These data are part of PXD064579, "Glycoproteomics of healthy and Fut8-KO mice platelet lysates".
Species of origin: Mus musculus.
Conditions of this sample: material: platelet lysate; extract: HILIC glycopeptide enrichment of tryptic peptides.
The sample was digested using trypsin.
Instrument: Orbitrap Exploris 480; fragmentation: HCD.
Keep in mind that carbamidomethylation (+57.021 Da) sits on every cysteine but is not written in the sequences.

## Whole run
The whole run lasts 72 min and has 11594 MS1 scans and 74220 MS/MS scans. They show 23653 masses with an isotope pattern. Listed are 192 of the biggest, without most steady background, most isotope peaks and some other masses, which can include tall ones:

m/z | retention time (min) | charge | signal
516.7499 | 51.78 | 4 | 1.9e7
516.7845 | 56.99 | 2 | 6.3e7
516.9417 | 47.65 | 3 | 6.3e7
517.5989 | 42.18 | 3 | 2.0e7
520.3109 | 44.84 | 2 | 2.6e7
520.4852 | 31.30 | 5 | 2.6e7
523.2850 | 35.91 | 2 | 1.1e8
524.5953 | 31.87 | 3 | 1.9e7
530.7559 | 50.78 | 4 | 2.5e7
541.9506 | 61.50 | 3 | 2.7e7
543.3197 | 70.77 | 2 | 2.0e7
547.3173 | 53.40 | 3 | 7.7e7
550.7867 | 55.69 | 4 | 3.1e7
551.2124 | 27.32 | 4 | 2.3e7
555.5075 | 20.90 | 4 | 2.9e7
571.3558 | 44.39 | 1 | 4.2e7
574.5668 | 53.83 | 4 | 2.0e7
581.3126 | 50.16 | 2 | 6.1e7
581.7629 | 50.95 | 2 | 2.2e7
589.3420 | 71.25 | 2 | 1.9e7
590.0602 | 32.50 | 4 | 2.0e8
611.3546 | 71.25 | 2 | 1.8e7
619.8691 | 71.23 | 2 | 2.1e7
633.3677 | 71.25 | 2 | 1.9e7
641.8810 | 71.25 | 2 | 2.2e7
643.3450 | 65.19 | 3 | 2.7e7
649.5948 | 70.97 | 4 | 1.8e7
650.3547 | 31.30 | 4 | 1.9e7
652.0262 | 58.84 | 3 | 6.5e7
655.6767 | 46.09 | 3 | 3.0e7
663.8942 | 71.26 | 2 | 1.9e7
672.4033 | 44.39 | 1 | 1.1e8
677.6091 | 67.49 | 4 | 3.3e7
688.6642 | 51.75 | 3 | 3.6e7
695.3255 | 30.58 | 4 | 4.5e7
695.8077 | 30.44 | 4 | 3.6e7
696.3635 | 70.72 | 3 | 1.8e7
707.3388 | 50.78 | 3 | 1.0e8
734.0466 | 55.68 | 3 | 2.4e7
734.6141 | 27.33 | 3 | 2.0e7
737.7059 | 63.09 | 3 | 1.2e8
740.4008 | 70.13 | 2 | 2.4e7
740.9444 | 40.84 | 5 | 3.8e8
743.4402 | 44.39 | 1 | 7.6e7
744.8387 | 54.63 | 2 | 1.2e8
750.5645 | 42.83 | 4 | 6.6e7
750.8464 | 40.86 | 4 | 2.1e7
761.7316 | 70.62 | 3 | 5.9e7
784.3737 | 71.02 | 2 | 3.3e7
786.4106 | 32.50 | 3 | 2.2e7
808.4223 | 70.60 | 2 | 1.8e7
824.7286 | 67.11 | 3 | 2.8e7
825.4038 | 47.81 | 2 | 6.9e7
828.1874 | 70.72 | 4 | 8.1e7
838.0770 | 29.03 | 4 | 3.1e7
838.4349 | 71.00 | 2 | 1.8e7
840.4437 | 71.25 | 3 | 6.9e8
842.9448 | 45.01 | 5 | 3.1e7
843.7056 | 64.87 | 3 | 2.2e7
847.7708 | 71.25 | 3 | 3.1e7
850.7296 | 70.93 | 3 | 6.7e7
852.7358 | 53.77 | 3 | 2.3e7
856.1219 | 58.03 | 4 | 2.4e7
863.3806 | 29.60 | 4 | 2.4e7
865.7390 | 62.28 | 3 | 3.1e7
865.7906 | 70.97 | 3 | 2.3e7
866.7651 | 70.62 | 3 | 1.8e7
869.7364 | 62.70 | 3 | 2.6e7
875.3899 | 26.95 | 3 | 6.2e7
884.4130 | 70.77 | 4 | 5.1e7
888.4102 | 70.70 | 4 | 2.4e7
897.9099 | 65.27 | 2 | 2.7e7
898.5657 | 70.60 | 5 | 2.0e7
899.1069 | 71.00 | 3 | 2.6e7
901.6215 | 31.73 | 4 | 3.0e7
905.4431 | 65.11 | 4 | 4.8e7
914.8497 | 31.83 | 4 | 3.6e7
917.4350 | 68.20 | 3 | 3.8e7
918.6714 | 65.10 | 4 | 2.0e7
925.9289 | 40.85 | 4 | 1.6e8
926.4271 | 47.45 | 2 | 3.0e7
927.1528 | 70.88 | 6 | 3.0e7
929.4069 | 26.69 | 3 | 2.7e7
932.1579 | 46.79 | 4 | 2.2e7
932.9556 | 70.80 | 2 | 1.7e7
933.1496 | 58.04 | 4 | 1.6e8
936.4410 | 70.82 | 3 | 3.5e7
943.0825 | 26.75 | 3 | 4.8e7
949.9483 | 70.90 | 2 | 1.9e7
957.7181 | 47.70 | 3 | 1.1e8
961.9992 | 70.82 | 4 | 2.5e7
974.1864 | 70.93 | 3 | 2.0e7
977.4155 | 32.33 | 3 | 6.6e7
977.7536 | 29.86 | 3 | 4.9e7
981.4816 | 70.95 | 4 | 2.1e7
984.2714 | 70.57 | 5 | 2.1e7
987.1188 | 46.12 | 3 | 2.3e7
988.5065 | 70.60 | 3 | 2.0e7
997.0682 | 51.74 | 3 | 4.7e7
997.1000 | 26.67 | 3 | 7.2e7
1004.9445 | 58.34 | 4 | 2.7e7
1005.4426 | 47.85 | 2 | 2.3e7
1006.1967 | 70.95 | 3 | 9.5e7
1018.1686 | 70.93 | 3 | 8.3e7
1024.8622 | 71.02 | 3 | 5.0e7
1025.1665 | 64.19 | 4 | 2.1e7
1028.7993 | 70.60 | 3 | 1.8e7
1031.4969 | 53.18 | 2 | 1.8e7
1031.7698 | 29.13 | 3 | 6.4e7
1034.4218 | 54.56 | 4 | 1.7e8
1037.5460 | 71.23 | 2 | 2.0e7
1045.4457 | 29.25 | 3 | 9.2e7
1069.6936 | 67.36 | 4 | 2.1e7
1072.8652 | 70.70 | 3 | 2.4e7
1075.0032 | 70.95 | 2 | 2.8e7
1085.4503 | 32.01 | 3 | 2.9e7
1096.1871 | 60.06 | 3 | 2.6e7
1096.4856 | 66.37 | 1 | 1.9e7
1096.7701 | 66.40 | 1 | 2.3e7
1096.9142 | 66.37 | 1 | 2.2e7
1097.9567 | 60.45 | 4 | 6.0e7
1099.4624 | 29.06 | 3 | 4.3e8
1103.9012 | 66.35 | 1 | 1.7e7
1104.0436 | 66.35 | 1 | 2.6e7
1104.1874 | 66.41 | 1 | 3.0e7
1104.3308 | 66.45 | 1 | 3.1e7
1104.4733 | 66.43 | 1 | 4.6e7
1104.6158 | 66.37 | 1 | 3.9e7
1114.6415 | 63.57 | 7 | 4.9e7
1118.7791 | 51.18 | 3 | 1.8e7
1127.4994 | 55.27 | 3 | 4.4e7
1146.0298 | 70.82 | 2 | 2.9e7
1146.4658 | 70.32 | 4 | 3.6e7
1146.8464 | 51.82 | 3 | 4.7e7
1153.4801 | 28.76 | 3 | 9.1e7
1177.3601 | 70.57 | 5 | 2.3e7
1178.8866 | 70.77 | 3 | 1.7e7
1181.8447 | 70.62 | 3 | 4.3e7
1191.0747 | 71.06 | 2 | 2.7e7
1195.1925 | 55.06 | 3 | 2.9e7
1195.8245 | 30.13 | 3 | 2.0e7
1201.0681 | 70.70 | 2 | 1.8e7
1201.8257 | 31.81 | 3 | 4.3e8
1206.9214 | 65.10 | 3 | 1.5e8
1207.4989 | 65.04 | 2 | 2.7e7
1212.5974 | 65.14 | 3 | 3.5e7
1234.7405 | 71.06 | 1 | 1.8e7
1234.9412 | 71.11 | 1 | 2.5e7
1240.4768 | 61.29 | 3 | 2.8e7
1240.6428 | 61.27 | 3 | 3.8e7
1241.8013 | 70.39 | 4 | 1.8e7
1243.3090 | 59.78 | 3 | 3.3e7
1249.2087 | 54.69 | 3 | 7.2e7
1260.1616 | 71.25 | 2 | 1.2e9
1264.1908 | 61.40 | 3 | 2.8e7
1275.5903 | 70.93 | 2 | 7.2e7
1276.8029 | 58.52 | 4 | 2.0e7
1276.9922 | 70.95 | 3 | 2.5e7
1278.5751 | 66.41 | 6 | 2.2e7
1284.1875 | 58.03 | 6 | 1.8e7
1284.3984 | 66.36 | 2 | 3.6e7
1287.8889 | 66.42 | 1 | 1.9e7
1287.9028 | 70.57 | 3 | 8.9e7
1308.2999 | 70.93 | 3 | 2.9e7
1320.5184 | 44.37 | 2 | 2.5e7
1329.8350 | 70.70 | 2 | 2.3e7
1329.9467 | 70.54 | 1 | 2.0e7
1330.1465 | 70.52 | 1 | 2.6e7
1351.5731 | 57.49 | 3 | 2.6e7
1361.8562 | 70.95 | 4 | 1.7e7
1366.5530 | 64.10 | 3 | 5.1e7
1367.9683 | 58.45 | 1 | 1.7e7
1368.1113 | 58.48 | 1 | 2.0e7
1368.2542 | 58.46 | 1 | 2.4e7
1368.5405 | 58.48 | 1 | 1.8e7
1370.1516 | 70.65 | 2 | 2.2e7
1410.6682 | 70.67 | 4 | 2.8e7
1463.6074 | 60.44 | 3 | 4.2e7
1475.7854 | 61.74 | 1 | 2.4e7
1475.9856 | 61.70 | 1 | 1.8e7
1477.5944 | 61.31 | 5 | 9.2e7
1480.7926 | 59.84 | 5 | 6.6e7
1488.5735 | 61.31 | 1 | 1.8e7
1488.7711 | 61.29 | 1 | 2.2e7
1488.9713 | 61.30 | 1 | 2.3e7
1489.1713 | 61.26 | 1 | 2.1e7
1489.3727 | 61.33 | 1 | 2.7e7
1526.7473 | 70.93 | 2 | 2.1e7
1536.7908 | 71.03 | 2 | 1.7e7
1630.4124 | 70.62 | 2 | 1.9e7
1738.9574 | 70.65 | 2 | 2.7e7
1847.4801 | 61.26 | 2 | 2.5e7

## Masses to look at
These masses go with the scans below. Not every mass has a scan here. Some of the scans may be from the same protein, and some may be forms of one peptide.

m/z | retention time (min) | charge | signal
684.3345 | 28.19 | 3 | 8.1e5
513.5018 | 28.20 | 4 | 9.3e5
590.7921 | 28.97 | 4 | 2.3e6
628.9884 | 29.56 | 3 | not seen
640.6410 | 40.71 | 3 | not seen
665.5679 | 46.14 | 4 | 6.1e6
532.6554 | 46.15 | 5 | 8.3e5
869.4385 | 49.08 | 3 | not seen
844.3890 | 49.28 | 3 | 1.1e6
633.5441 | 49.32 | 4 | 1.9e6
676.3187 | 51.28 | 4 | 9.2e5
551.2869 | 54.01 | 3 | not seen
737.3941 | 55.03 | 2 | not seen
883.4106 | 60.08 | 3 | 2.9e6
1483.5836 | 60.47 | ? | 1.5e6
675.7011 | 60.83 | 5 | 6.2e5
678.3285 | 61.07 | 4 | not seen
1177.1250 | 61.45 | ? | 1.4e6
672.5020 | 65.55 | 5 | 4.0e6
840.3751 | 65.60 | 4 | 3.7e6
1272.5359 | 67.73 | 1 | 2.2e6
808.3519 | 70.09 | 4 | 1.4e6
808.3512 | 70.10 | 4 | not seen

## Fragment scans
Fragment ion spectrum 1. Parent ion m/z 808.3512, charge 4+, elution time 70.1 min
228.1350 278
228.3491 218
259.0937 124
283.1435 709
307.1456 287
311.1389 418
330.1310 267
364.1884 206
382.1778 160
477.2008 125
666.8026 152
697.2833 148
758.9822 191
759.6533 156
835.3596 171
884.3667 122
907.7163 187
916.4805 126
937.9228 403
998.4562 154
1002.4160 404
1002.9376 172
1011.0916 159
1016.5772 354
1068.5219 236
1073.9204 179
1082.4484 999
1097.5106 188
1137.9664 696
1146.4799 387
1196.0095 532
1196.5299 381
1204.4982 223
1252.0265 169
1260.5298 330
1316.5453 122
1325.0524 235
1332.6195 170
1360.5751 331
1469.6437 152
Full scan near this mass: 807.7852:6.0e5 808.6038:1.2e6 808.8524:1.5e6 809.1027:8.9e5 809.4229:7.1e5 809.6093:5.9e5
Peak annotations:
  307.1456 y2
  697.2833 y5
  1204.4982 y9
  1332.6195 y10
  666.8026 y10^2
  1469.6437 y11
  937.9228 y15^2
  1002.4160 y16^2
  1082.4484 y17^2
  1146.4799 y18^2
  1196.0095 y19^2
  1260.5298 y20^2
  1325.0524 y21^2
  1360.5751 y22^2
  364.1884 b3
  1073.9204 y17-NH3^2
  1137.9664 y18-NH3^2
  1252.0265 y20-NH3^2
  1316.5453 y21-NH3^2
  228.1350 int(VQ)
  259.0937 int(EE)
  283.1435 int(YF-CO)
  311.1389 int(YF)
  330.1310 int(AEE)
  382.1778 int(YFA)
  477.2008 int(FAEE)
Proposed peptide: TVYFAEEVQCEGNSFHKSCFLCMVCK [0.99]
Protein: Cysteine and glycine-rich protein 1 (Csrp1, P97315)

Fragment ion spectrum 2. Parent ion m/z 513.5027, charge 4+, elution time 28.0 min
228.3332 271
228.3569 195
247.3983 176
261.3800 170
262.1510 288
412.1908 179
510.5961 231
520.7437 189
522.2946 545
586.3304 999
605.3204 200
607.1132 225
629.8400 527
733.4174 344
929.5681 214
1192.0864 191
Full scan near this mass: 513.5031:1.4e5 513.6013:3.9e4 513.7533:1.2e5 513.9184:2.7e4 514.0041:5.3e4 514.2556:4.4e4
Peak annotations:
  262.1510 y2
  605.3204 y5
  733.4174 y6
  522.2946 y10^2
  586.3304 y12^2
  629.8400 y13^2
Proposed peptide: KM(+15.99)NDSNSSGAGGPVKITESR [0.90]
Protein: Ras-related protein Rab-8B (Rab8b, P61028)

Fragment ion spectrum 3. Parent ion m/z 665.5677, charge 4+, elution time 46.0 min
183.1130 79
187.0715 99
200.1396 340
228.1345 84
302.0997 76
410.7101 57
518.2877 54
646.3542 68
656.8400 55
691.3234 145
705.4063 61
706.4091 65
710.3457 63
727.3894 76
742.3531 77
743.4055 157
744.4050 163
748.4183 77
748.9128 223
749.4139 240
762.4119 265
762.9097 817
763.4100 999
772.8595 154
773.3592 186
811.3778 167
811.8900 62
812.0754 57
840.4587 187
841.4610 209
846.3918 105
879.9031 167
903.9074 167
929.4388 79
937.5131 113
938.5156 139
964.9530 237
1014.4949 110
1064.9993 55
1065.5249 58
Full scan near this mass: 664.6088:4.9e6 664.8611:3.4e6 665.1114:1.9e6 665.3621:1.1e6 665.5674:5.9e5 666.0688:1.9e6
Peak annotations:
  742.3531 y6
  811.3778 y13^2
  879.9031 y14^2
  929.4388 y15^2
  964.9530 y16^2
  1014.4949 y17^2
  1064.9993 y18^2
  710.3457 y18^3
  228.1345 b2
  200.1396 a2
Proposed peptide: NLDSTTVAVHGEEIYCKSCYGKK [0.90]
Protein: Cysteine and glycine-rich protein 1 (Csrp1, P97315)
Probably mixed in: SGPRPPLPPDRPGAGAPPPPPPSTSVR, charge 4, m/z 664.36; its peaks: y6 646.3542, b7 705.4063, y7 743.4055, y8 840.4587, y9 937.5131

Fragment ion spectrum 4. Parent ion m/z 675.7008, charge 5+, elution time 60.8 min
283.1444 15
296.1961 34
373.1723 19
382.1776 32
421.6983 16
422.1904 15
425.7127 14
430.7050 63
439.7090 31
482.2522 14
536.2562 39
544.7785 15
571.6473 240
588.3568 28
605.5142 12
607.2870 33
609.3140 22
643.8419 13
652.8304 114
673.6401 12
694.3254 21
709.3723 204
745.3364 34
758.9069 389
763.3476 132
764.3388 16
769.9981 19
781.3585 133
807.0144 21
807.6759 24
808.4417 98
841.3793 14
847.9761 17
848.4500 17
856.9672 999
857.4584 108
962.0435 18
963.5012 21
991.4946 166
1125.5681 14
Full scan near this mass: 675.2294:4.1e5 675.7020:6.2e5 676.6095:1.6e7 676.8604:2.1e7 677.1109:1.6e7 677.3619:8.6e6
Peak annotations:
  841.3793 y6
  673.6401 y16^3
  769.9981 y18^3
  807.6759 b20^3
Proposed peptide: TVYFAEEVQCEGNSFHKSCFLCM(+15.99)VCKK [0.60]
Protein: Cysteine and glycine-rich protein 1 (Csrp1, P97315), if the peptide is right

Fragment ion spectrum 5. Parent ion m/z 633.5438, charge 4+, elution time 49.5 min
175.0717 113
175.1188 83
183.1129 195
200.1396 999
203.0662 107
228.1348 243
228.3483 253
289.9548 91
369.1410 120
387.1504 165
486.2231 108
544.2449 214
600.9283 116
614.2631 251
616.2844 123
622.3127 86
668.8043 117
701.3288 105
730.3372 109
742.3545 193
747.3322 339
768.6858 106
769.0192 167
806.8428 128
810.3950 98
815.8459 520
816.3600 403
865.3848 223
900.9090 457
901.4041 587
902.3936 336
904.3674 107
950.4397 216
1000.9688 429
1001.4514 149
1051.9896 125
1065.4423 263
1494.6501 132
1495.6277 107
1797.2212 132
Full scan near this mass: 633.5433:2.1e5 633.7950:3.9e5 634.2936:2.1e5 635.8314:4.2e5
Compared with scan 3, this peptide measures about 128.10 Da lighter. Shared peaks include that scan's b2. Shifted by that mass, divided by the ion's charge: scan 3's y6 to 614.2631 (y5 here), y13^2 to 747.3322 (y12^2 here), y14^2 to 815.8459 (y13^2 here), y15^2 to 865.3848 (y14^2 here), y16^2 to 900.9090 (y15^2 here).
Peak annotations:
  614.2631 y5
  742.3545 y6
  902.3936 y7
  1065.4423 y8
  747.3322 y12^2
  815.8459 y13^2
  544.2449 y13^3
  865.3848 y14^2
  900.9090 y15^2
  600.9283 y15^3
  950.4397 y16^2
  1000.9688 y17^2
  701.3288 y18^3
  730.3372 y19^3
  768.6858 y20^3
  228.1348 b2
  806.8428 y13-H2O^2
  668.8043 b13-NH3^2
  200.1396 a2
  175.0717 int(DS-CO)
  203.0662 int(DS)
  769.0192 y20^3+i
  901.4041 y15^2+i
Proposed peptide: NLDSTTVAVHGEEIYCKSCYGK [0.99]
Protein: Cysteine and glycine-rich protein 1 (Csrp1, P97315)

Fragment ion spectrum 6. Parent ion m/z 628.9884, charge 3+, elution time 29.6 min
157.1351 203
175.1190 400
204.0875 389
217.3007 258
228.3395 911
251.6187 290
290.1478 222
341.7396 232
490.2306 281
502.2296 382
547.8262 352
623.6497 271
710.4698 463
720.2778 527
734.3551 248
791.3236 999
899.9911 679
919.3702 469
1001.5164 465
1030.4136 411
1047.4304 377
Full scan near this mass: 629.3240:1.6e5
Peak annotations:
  175.1190 y1
  290.1478 y2
  490.2306 y4
  720.2778 y6
  791.3236 y7
  919.3702 y8
  1047.4304 y9
  710.4698 b6
  547.8262 b9^2
  1030.4136 y9-NH3
Proposed peptide: RKIQALQQQADDAEDR [0.99]
Protein: Tropomyosin alpha-4 chain (Tpm4, Q6IRU2)

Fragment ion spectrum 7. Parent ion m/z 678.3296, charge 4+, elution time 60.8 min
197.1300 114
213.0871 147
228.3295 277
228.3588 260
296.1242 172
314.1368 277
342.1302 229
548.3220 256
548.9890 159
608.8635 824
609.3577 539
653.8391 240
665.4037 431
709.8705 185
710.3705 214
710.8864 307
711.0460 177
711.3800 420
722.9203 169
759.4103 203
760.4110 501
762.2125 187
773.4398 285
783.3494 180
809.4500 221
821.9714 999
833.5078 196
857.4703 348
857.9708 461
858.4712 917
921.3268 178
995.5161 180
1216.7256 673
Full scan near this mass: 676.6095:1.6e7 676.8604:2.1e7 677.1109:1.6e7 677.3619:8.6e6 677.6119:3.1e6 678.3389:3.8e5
Peak annotations:
  833.5078 y7
  1216.7256 y11
  608.8635 y11^2
  665.4037 y12^2
  722.9203 y13^2
  773.4398 y14^2
  821.9714 y15^2
  548.3220 y15^3
  711.0460 y19^3
  921.3268 b9
  296.1242 int(TPD-H2O)
  314.1368 int(TPD)
  342.1302 int(PDE)
  711.3800 y19^3+i
Proposed peptide: SCGSSTPDEFPTDIPGTKGNFKLVR [0.90]
Protein: Eukaryotic translation initiation factor 2 subunit 3, X-linked (Eif2s3x, Q9Z0N1)

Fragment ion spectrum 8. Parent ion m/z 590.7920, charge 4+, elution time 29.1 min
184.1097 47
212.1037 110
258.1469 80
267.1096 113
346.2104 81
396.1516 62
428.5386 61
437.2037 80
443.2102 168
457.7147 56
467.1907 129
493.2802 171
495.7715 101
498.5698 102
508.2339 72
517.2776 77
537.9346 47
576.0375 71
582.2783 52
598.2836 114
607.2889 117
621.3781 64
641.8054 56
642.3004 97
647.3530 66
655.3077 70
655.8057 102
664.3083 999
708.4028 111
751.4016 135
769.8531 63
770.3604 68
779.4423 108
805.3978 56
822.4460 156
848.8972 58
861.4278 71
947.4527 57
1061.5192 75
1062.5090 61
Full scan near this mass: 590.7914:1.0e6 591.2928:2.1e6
Peak annotations:
  346.2104 y3
  493.2802 y4
  751.4016 y6
  822.4460 y7
  517.2776 y9^2
  267.1096 b2
  396.1516 b3
  467.1907 b4
  457.7147 b8^2
  607.2889 b11^2
  664.3083 b12^2
  443.2102 b12^3
  769.8531 b14^2
  848.8972 b16^2
  258.1469 y2-NH3
  647.3530 y5-NH3
  598.2836 b11-H2O^2
  655.3077 b12-H2O^2
  655.8057 b12-NH3^2
  184.1097 int(NP-CO)
  212.1037 int(NP)
  770.3604 b14^2+i
Proposed peptide: HEEAPGHRPTTNPNASK(+43.01)FAQK [0.90]
Protein: Cysteine and glycine-rich protein 1 (Csrp1, P97315)

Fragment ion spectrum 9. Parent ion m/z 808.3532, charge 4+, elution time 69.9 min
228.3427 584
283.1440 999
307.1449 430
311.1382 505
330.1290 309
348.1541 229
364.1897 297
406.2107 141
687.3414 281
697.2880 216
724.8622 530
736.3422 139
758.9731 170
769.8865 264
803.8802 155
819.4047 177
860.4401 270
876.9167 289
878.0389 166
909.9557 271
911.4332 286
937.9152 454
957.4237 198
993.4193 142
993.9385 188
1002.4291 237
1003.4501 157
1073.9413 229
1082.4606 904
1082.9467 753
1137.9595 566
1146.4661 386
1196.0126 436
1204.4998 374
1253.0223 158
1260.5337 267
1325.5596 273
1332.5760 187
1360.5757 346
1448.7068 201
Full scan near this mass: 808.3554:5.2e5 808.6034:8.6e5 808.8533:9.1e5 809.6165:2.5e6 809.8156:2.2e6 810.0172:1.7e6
Same precursor as scan 1 and at about the same time. Shared peaks include that scan's y9, y15^2, y16^2, y17^2, y18^2, y19^2, y20^2 and y22^2.
Peak annotations:
  307.1449 y2
  406.2107 y3
  697.2880 y5
  957.4237 y7
  1204.4998 y9
  1332.5760 y10
  937.9152 y15^2
  1002.4291 y16^2
  1082.4606 y17^2
  1146.4661 y18^2
  1196.0126 y19^2
  1260.5337 y20^2
  1360.5757 y22^2
  364.1897 b3
  993.4193 y16-H2O^2
  993.9385 y16-NH3^2
  1073.9413 y17-NH3^2
  1137.9595 y18-NH3^2
  283.1440 int(YF-CO)
  311.1382 int(YF)
  330.1290 int(AEE)
  348.1541 int(FAE)
Proposed peptide: TVYFAEEVQCEGNSFHKSCFLCMVCK [0.99]
Protein: Cysteine and glycine-rich protein 1 (Csrp1, P97315)

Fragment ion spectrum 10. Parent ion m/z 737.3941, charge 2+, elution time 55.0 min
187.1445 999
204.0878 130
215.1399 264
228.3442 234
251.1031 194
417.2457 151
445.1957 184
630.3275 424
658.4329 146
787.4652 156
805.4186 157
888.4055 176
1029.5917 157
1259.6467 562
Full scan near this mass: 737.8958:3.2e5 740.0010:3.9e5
Peak annotations:
  417.2457 y4
  658.4329 y6
  787.4652 y7
  1029.5917 y9
  1259.6467 y11
  630.3275 y11^2
  215.1399 b2
  445.1957 b4
  187.1445 a2
Proposed peptide: TIDDLEEKLAQAK [0.90]
Protein: Tropomyosin alpha-4 chain (Tpm4, Q6IRU2)

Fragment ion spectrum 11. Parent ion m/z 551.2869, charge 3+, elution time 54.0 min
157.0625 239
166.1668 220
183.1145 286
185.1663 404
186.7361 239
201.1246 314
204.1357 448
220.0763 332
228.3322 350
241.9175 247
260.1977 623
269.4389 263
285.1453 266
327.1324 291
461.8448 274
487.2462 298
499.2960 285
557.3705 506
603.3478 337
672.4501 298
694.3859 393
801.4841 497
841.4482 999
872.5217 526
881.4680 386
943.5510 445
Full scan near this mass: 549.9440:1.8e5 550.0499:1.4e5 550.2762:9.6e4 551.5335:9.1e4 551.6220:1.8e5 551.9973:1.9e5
Peak annotations:
  204.1357 y2
  672.4501 y7
  801.4841 y8
  872.5217 y9
  943.5510 y10
  603.3478 y12^2
  694.3859 y14-NH3^2
  220.0763 a2
Proposed peptide: CSQAVYAAEKVIGAGK [0.90]
Protein: Cysteine and glycine-rich protein 1 (Csrp1, P97315)

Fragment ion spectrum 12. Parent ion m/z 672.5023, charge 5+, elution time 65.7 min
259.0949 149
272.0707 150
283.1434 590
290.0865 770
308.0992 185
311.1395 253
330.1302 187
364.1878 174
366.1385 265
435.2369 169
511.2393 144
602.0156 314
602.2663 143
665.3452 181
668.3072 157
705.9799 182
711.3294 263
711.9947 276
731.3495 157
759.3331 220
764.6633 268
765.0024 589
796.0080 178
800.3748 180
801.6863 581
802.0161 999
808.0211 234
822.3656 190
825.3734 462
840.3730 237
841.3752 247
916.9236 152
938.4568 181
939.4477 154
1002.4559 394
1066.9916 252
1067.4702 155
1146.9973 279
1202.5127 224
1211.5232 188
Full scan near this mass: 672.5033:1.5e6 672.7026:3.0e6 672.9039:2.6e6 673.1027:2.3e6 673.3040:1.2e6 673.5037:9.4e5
Against scan 9, the neutral mass is about 128.09 Da heavier. The peaks in common include scan 9's b3. Moved by the same mass: scan 9's y2 to 435.2369 (y3 here), y5 to 825.3734 (y6 here).
Peak annotations:
  435.2369 y3
  665.3452 y5
  825.3734 y6
  938.4568 y7
  668.3072 y16^3
  764.6633 y18^3
  364.1878 b3
  711.3294 b6
  840.3730 b7
  939.4477 b8
  822.3656 b7-H2O
  330.1302 int(AEE)
  765.0024 y18^3+i
  841.3752 b7+i
Proposed peptide: TVYFAEEVQCEGNSFHKSCFLCMVCKK [0.90]
Protein: Cysteine and glycine-rich protein 1 (Csrp1, P97315)

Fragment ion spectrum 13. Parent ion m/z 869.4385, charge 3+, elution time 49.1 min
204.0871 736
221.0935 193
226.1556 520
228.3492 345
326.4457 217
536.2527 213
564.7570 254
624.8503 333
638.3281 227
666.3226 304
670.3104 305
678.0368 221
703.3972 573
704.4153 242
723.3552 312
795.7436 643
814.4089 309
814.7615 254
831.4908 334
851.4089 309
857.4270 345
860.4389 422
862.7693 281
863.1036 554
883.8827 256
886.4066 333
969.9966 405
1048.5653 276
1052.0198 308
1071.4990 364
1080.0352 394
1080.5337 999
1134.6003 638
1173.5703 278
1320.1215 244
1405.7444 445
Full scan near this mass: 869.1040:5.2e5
Peak annotations:
  703.3972 y7
  831.4908 y8
  1134.6003 y11
  1405.7444 y14
  969.9966 y20^2
  1080.0352 y22^2
  221.0935 b2
  666.3226 b6
  723.3552 b7
  886.4066 b8
  1071.4990 b10
  536.2527 b10^2
  564.7570 b11^2
  670.3104 b14-H2O^2
  638.3281 a6
  862.7693 parent-H2O^3
  863.1036 parent-NH3^3
  226.1556 int(PK)
  1080.5337 y22^2+i
Proposed peptide: YGPKGYGYGQGAGTLSTDKGESLGIK with an M+2 precursor [0.90]
Protein: Cysteine and glycine-rich protein 1 (Csrp1, P97315)

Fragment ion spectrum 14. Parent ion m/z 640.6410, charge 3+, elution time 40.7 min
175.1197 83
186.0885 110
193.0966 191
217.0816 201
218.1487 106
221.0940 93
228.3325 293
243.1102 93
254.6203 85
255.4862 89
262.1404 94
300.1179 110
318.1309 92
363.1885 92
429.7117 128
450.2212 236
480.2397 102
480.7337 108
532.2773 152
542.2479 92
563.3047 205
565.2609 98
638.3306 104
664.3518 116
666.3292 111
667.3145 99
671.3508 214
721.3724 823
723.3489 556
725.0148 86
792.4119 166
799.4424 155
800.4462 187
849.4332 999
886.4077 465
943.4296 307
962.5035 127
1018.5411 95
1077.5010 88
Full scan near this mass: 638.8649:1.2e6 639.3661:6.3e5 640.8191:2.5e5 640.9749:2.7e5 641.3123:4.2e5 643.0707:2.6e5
Peak annotations:
  262.1404 y2
  363.1885 y3
  450.2212 y4
  563.3047 y5
  664.3518 y6
  721.3724 y7
  792.4119 y8
  849.4332 y9
  221.0940 b2
  666.3292 b6
  723.3489 b7
  886.4077 b8
  943.4296 b9
  480.2397 y10-H2O^2
  480.7337 y10-NH3^2
  193.0966 a2
  638.3306 a6
  186.0885 int(GQ)
  217.0816 int(TD)
  243.1102 int(GQG)
Proposed peptide: YGPKGYGYGQGAGTLSTDK [0.99]
Protein: Cysteine and glycine-rich protein 1 (Csrp1, P97315)

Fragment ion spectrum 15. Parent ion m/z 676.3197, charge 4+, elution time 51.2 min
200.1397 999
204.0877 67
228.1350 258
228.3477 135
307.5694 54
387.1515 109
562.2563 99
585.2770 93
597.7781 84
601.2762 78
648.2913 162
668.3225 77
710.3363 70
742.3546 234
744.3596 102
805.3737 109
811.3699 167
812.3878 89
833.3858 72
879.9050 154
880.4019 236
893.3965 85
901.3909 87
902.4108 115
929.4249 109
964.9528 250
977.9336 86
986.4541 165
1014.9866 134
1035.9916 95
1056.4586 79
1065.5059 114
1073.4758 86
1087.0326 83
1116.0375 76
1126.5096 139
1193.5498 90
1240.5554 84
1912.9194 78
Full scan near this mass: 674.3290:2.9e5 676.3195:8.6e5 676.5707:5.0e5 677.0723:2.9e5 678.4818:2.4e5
Peak annotations: none made
Proposed peptide: unassigned

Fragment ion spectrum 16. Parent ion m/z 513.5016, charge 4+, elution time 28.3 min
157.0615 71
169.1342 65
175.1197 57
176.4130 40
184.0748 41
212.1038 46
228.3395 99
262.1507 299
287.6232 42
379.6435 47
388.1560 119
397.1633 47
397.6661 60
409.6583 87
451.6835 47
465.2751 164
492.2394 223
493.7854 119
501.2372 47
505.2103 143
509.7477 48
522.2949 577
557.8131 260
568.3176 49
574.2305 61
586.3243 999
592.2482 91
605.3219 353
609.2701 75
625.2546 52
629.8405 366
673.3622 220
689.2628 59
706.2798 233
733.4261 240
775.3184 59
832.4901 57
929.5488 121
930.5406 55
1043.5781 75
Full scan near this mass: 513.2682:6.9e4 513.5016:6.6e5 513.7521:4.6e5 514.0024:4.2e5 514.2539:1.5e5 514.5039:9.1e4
Same precursor as scan 2 and at about the same time. The peaks in common include that scan's y2, y5, y6, y10^2, y12^2 and y13^2.
Peak annotations:
  175.1197 y1
  262.1507 y2
  492.2394 y4
  605.3219 y5
  733.4261 y6
  832.4901 y7
  929.5488 y8
  465.2751 y8^2
  493.7854 y9^2
  1043.5781 y10
  522.2949 y10^2
  557.8131 y11^2
  586.3243 y12^2
  629.8405 y13^2
  673.3622 y14^2
  505.2103 b4
  592.2482 b5
  706.2798 b6
  397.1633 b7^2
  574.2305 b5-H2O
  287.6232 b5-H2O^2
  689.2628 b6-NH3
  775.3184 b7-H2O
  388.1560 b7-H2O^2
  212.1038 int(GGP)
Proposed peptide: KM(+15.99)NDSNSSGAGGPVKITESR [0.99]
Protein: Ras-related protein Rab-8B (Rab8b, P61028)

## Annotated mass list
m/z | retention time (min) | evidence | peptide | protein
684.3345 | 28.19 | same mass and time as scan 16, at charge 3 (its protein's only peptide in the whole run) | KM(+15.99)NDSNSSGAGGPVKITESR | Rab8b (rests on one peptide)
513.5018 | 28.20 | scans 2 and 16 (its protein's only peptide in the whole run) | KM(+15.99)NDSNSSGAGGPVKITESR | Rab8b (rests on one peptide)
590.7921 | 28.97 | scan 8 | HEEAPGHRPTTNPNASK(+43.01)FAQK | Csrp1
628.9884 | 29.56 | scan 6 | RKIQALQQQADDAEDR | Tpm4
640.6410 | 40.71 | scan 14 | YGPKGYGYGQGAGTLSTDK | Csrp1
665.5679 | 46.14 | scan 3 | NLDSTTVAVHGEEIYCKSCYGKK | Csrp1
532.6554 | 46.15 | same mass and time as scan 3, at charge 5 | NLDSTTVAVHGEEIYCKSCYGKK | Csrp1
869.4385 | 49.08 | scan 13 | YGPKGYGYGQGAGTLSTDKGESLGIK with an M+2 precursor | Csrp1
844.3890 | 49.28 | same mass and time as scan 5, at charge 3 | NLDSTTVAVHGEEIYCKSCYGK | Csrp1
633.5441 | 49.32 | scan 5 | NLDSTTVAVHGEEIYCKSCYGK | Csrp1
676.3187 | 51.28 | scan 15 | unassigned | -
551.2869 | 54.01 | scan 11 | CSQAVYAAEKVIGAGK | Csrp1
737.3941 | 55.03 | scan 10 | TIDDLEEKLAQAK | Tpm4
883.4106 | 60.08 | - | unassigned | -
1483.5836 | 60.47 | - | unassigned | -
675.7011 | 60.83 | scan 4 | TVYFAEEVQCEGNSFHKSCFLCM(+15.99)VCKK (uncertain) | Csrp1, if the peptide is right
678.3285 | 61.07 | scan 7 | SCGSSTPDEFPTDIPGTKGNFKLVR | Eif2s3x
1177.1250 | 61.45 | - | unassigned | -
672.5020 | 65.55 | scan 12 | TVYFAEEVQCEGNSFHKSCFLCMVCKK | Csrp1
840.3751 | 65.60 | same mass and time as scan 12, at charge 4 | TVYFAEEVQCEGNSFHKSCFLCMVCKK | Csrp1
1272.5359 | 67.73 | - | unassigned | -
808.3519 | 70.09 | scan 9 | TVYFAEEVQCEGNSFHKSCFLCMVCK | Csrp1
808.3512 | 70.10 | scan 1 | TVYFAEEVQCEGNSFHKSCFLCMVCK | Csrp1

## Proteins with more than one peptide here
- Scans 1, 3, 5, 8, 9, 11, 12, 13 and 14: 8 peptides of Cysteine and glycine-rich protein 1 (Csrp1, P97315). These scans cover residues 16-112 and 122-137 of its 193 residues. Scan 4 may belong here too.
- Scans 6 and 10: 2 peptides of Tropomyosin alpha-4 chain (Tpm4, Q6IRU2). These scans cover residues 12-27 and 216-228 of its 248 residues.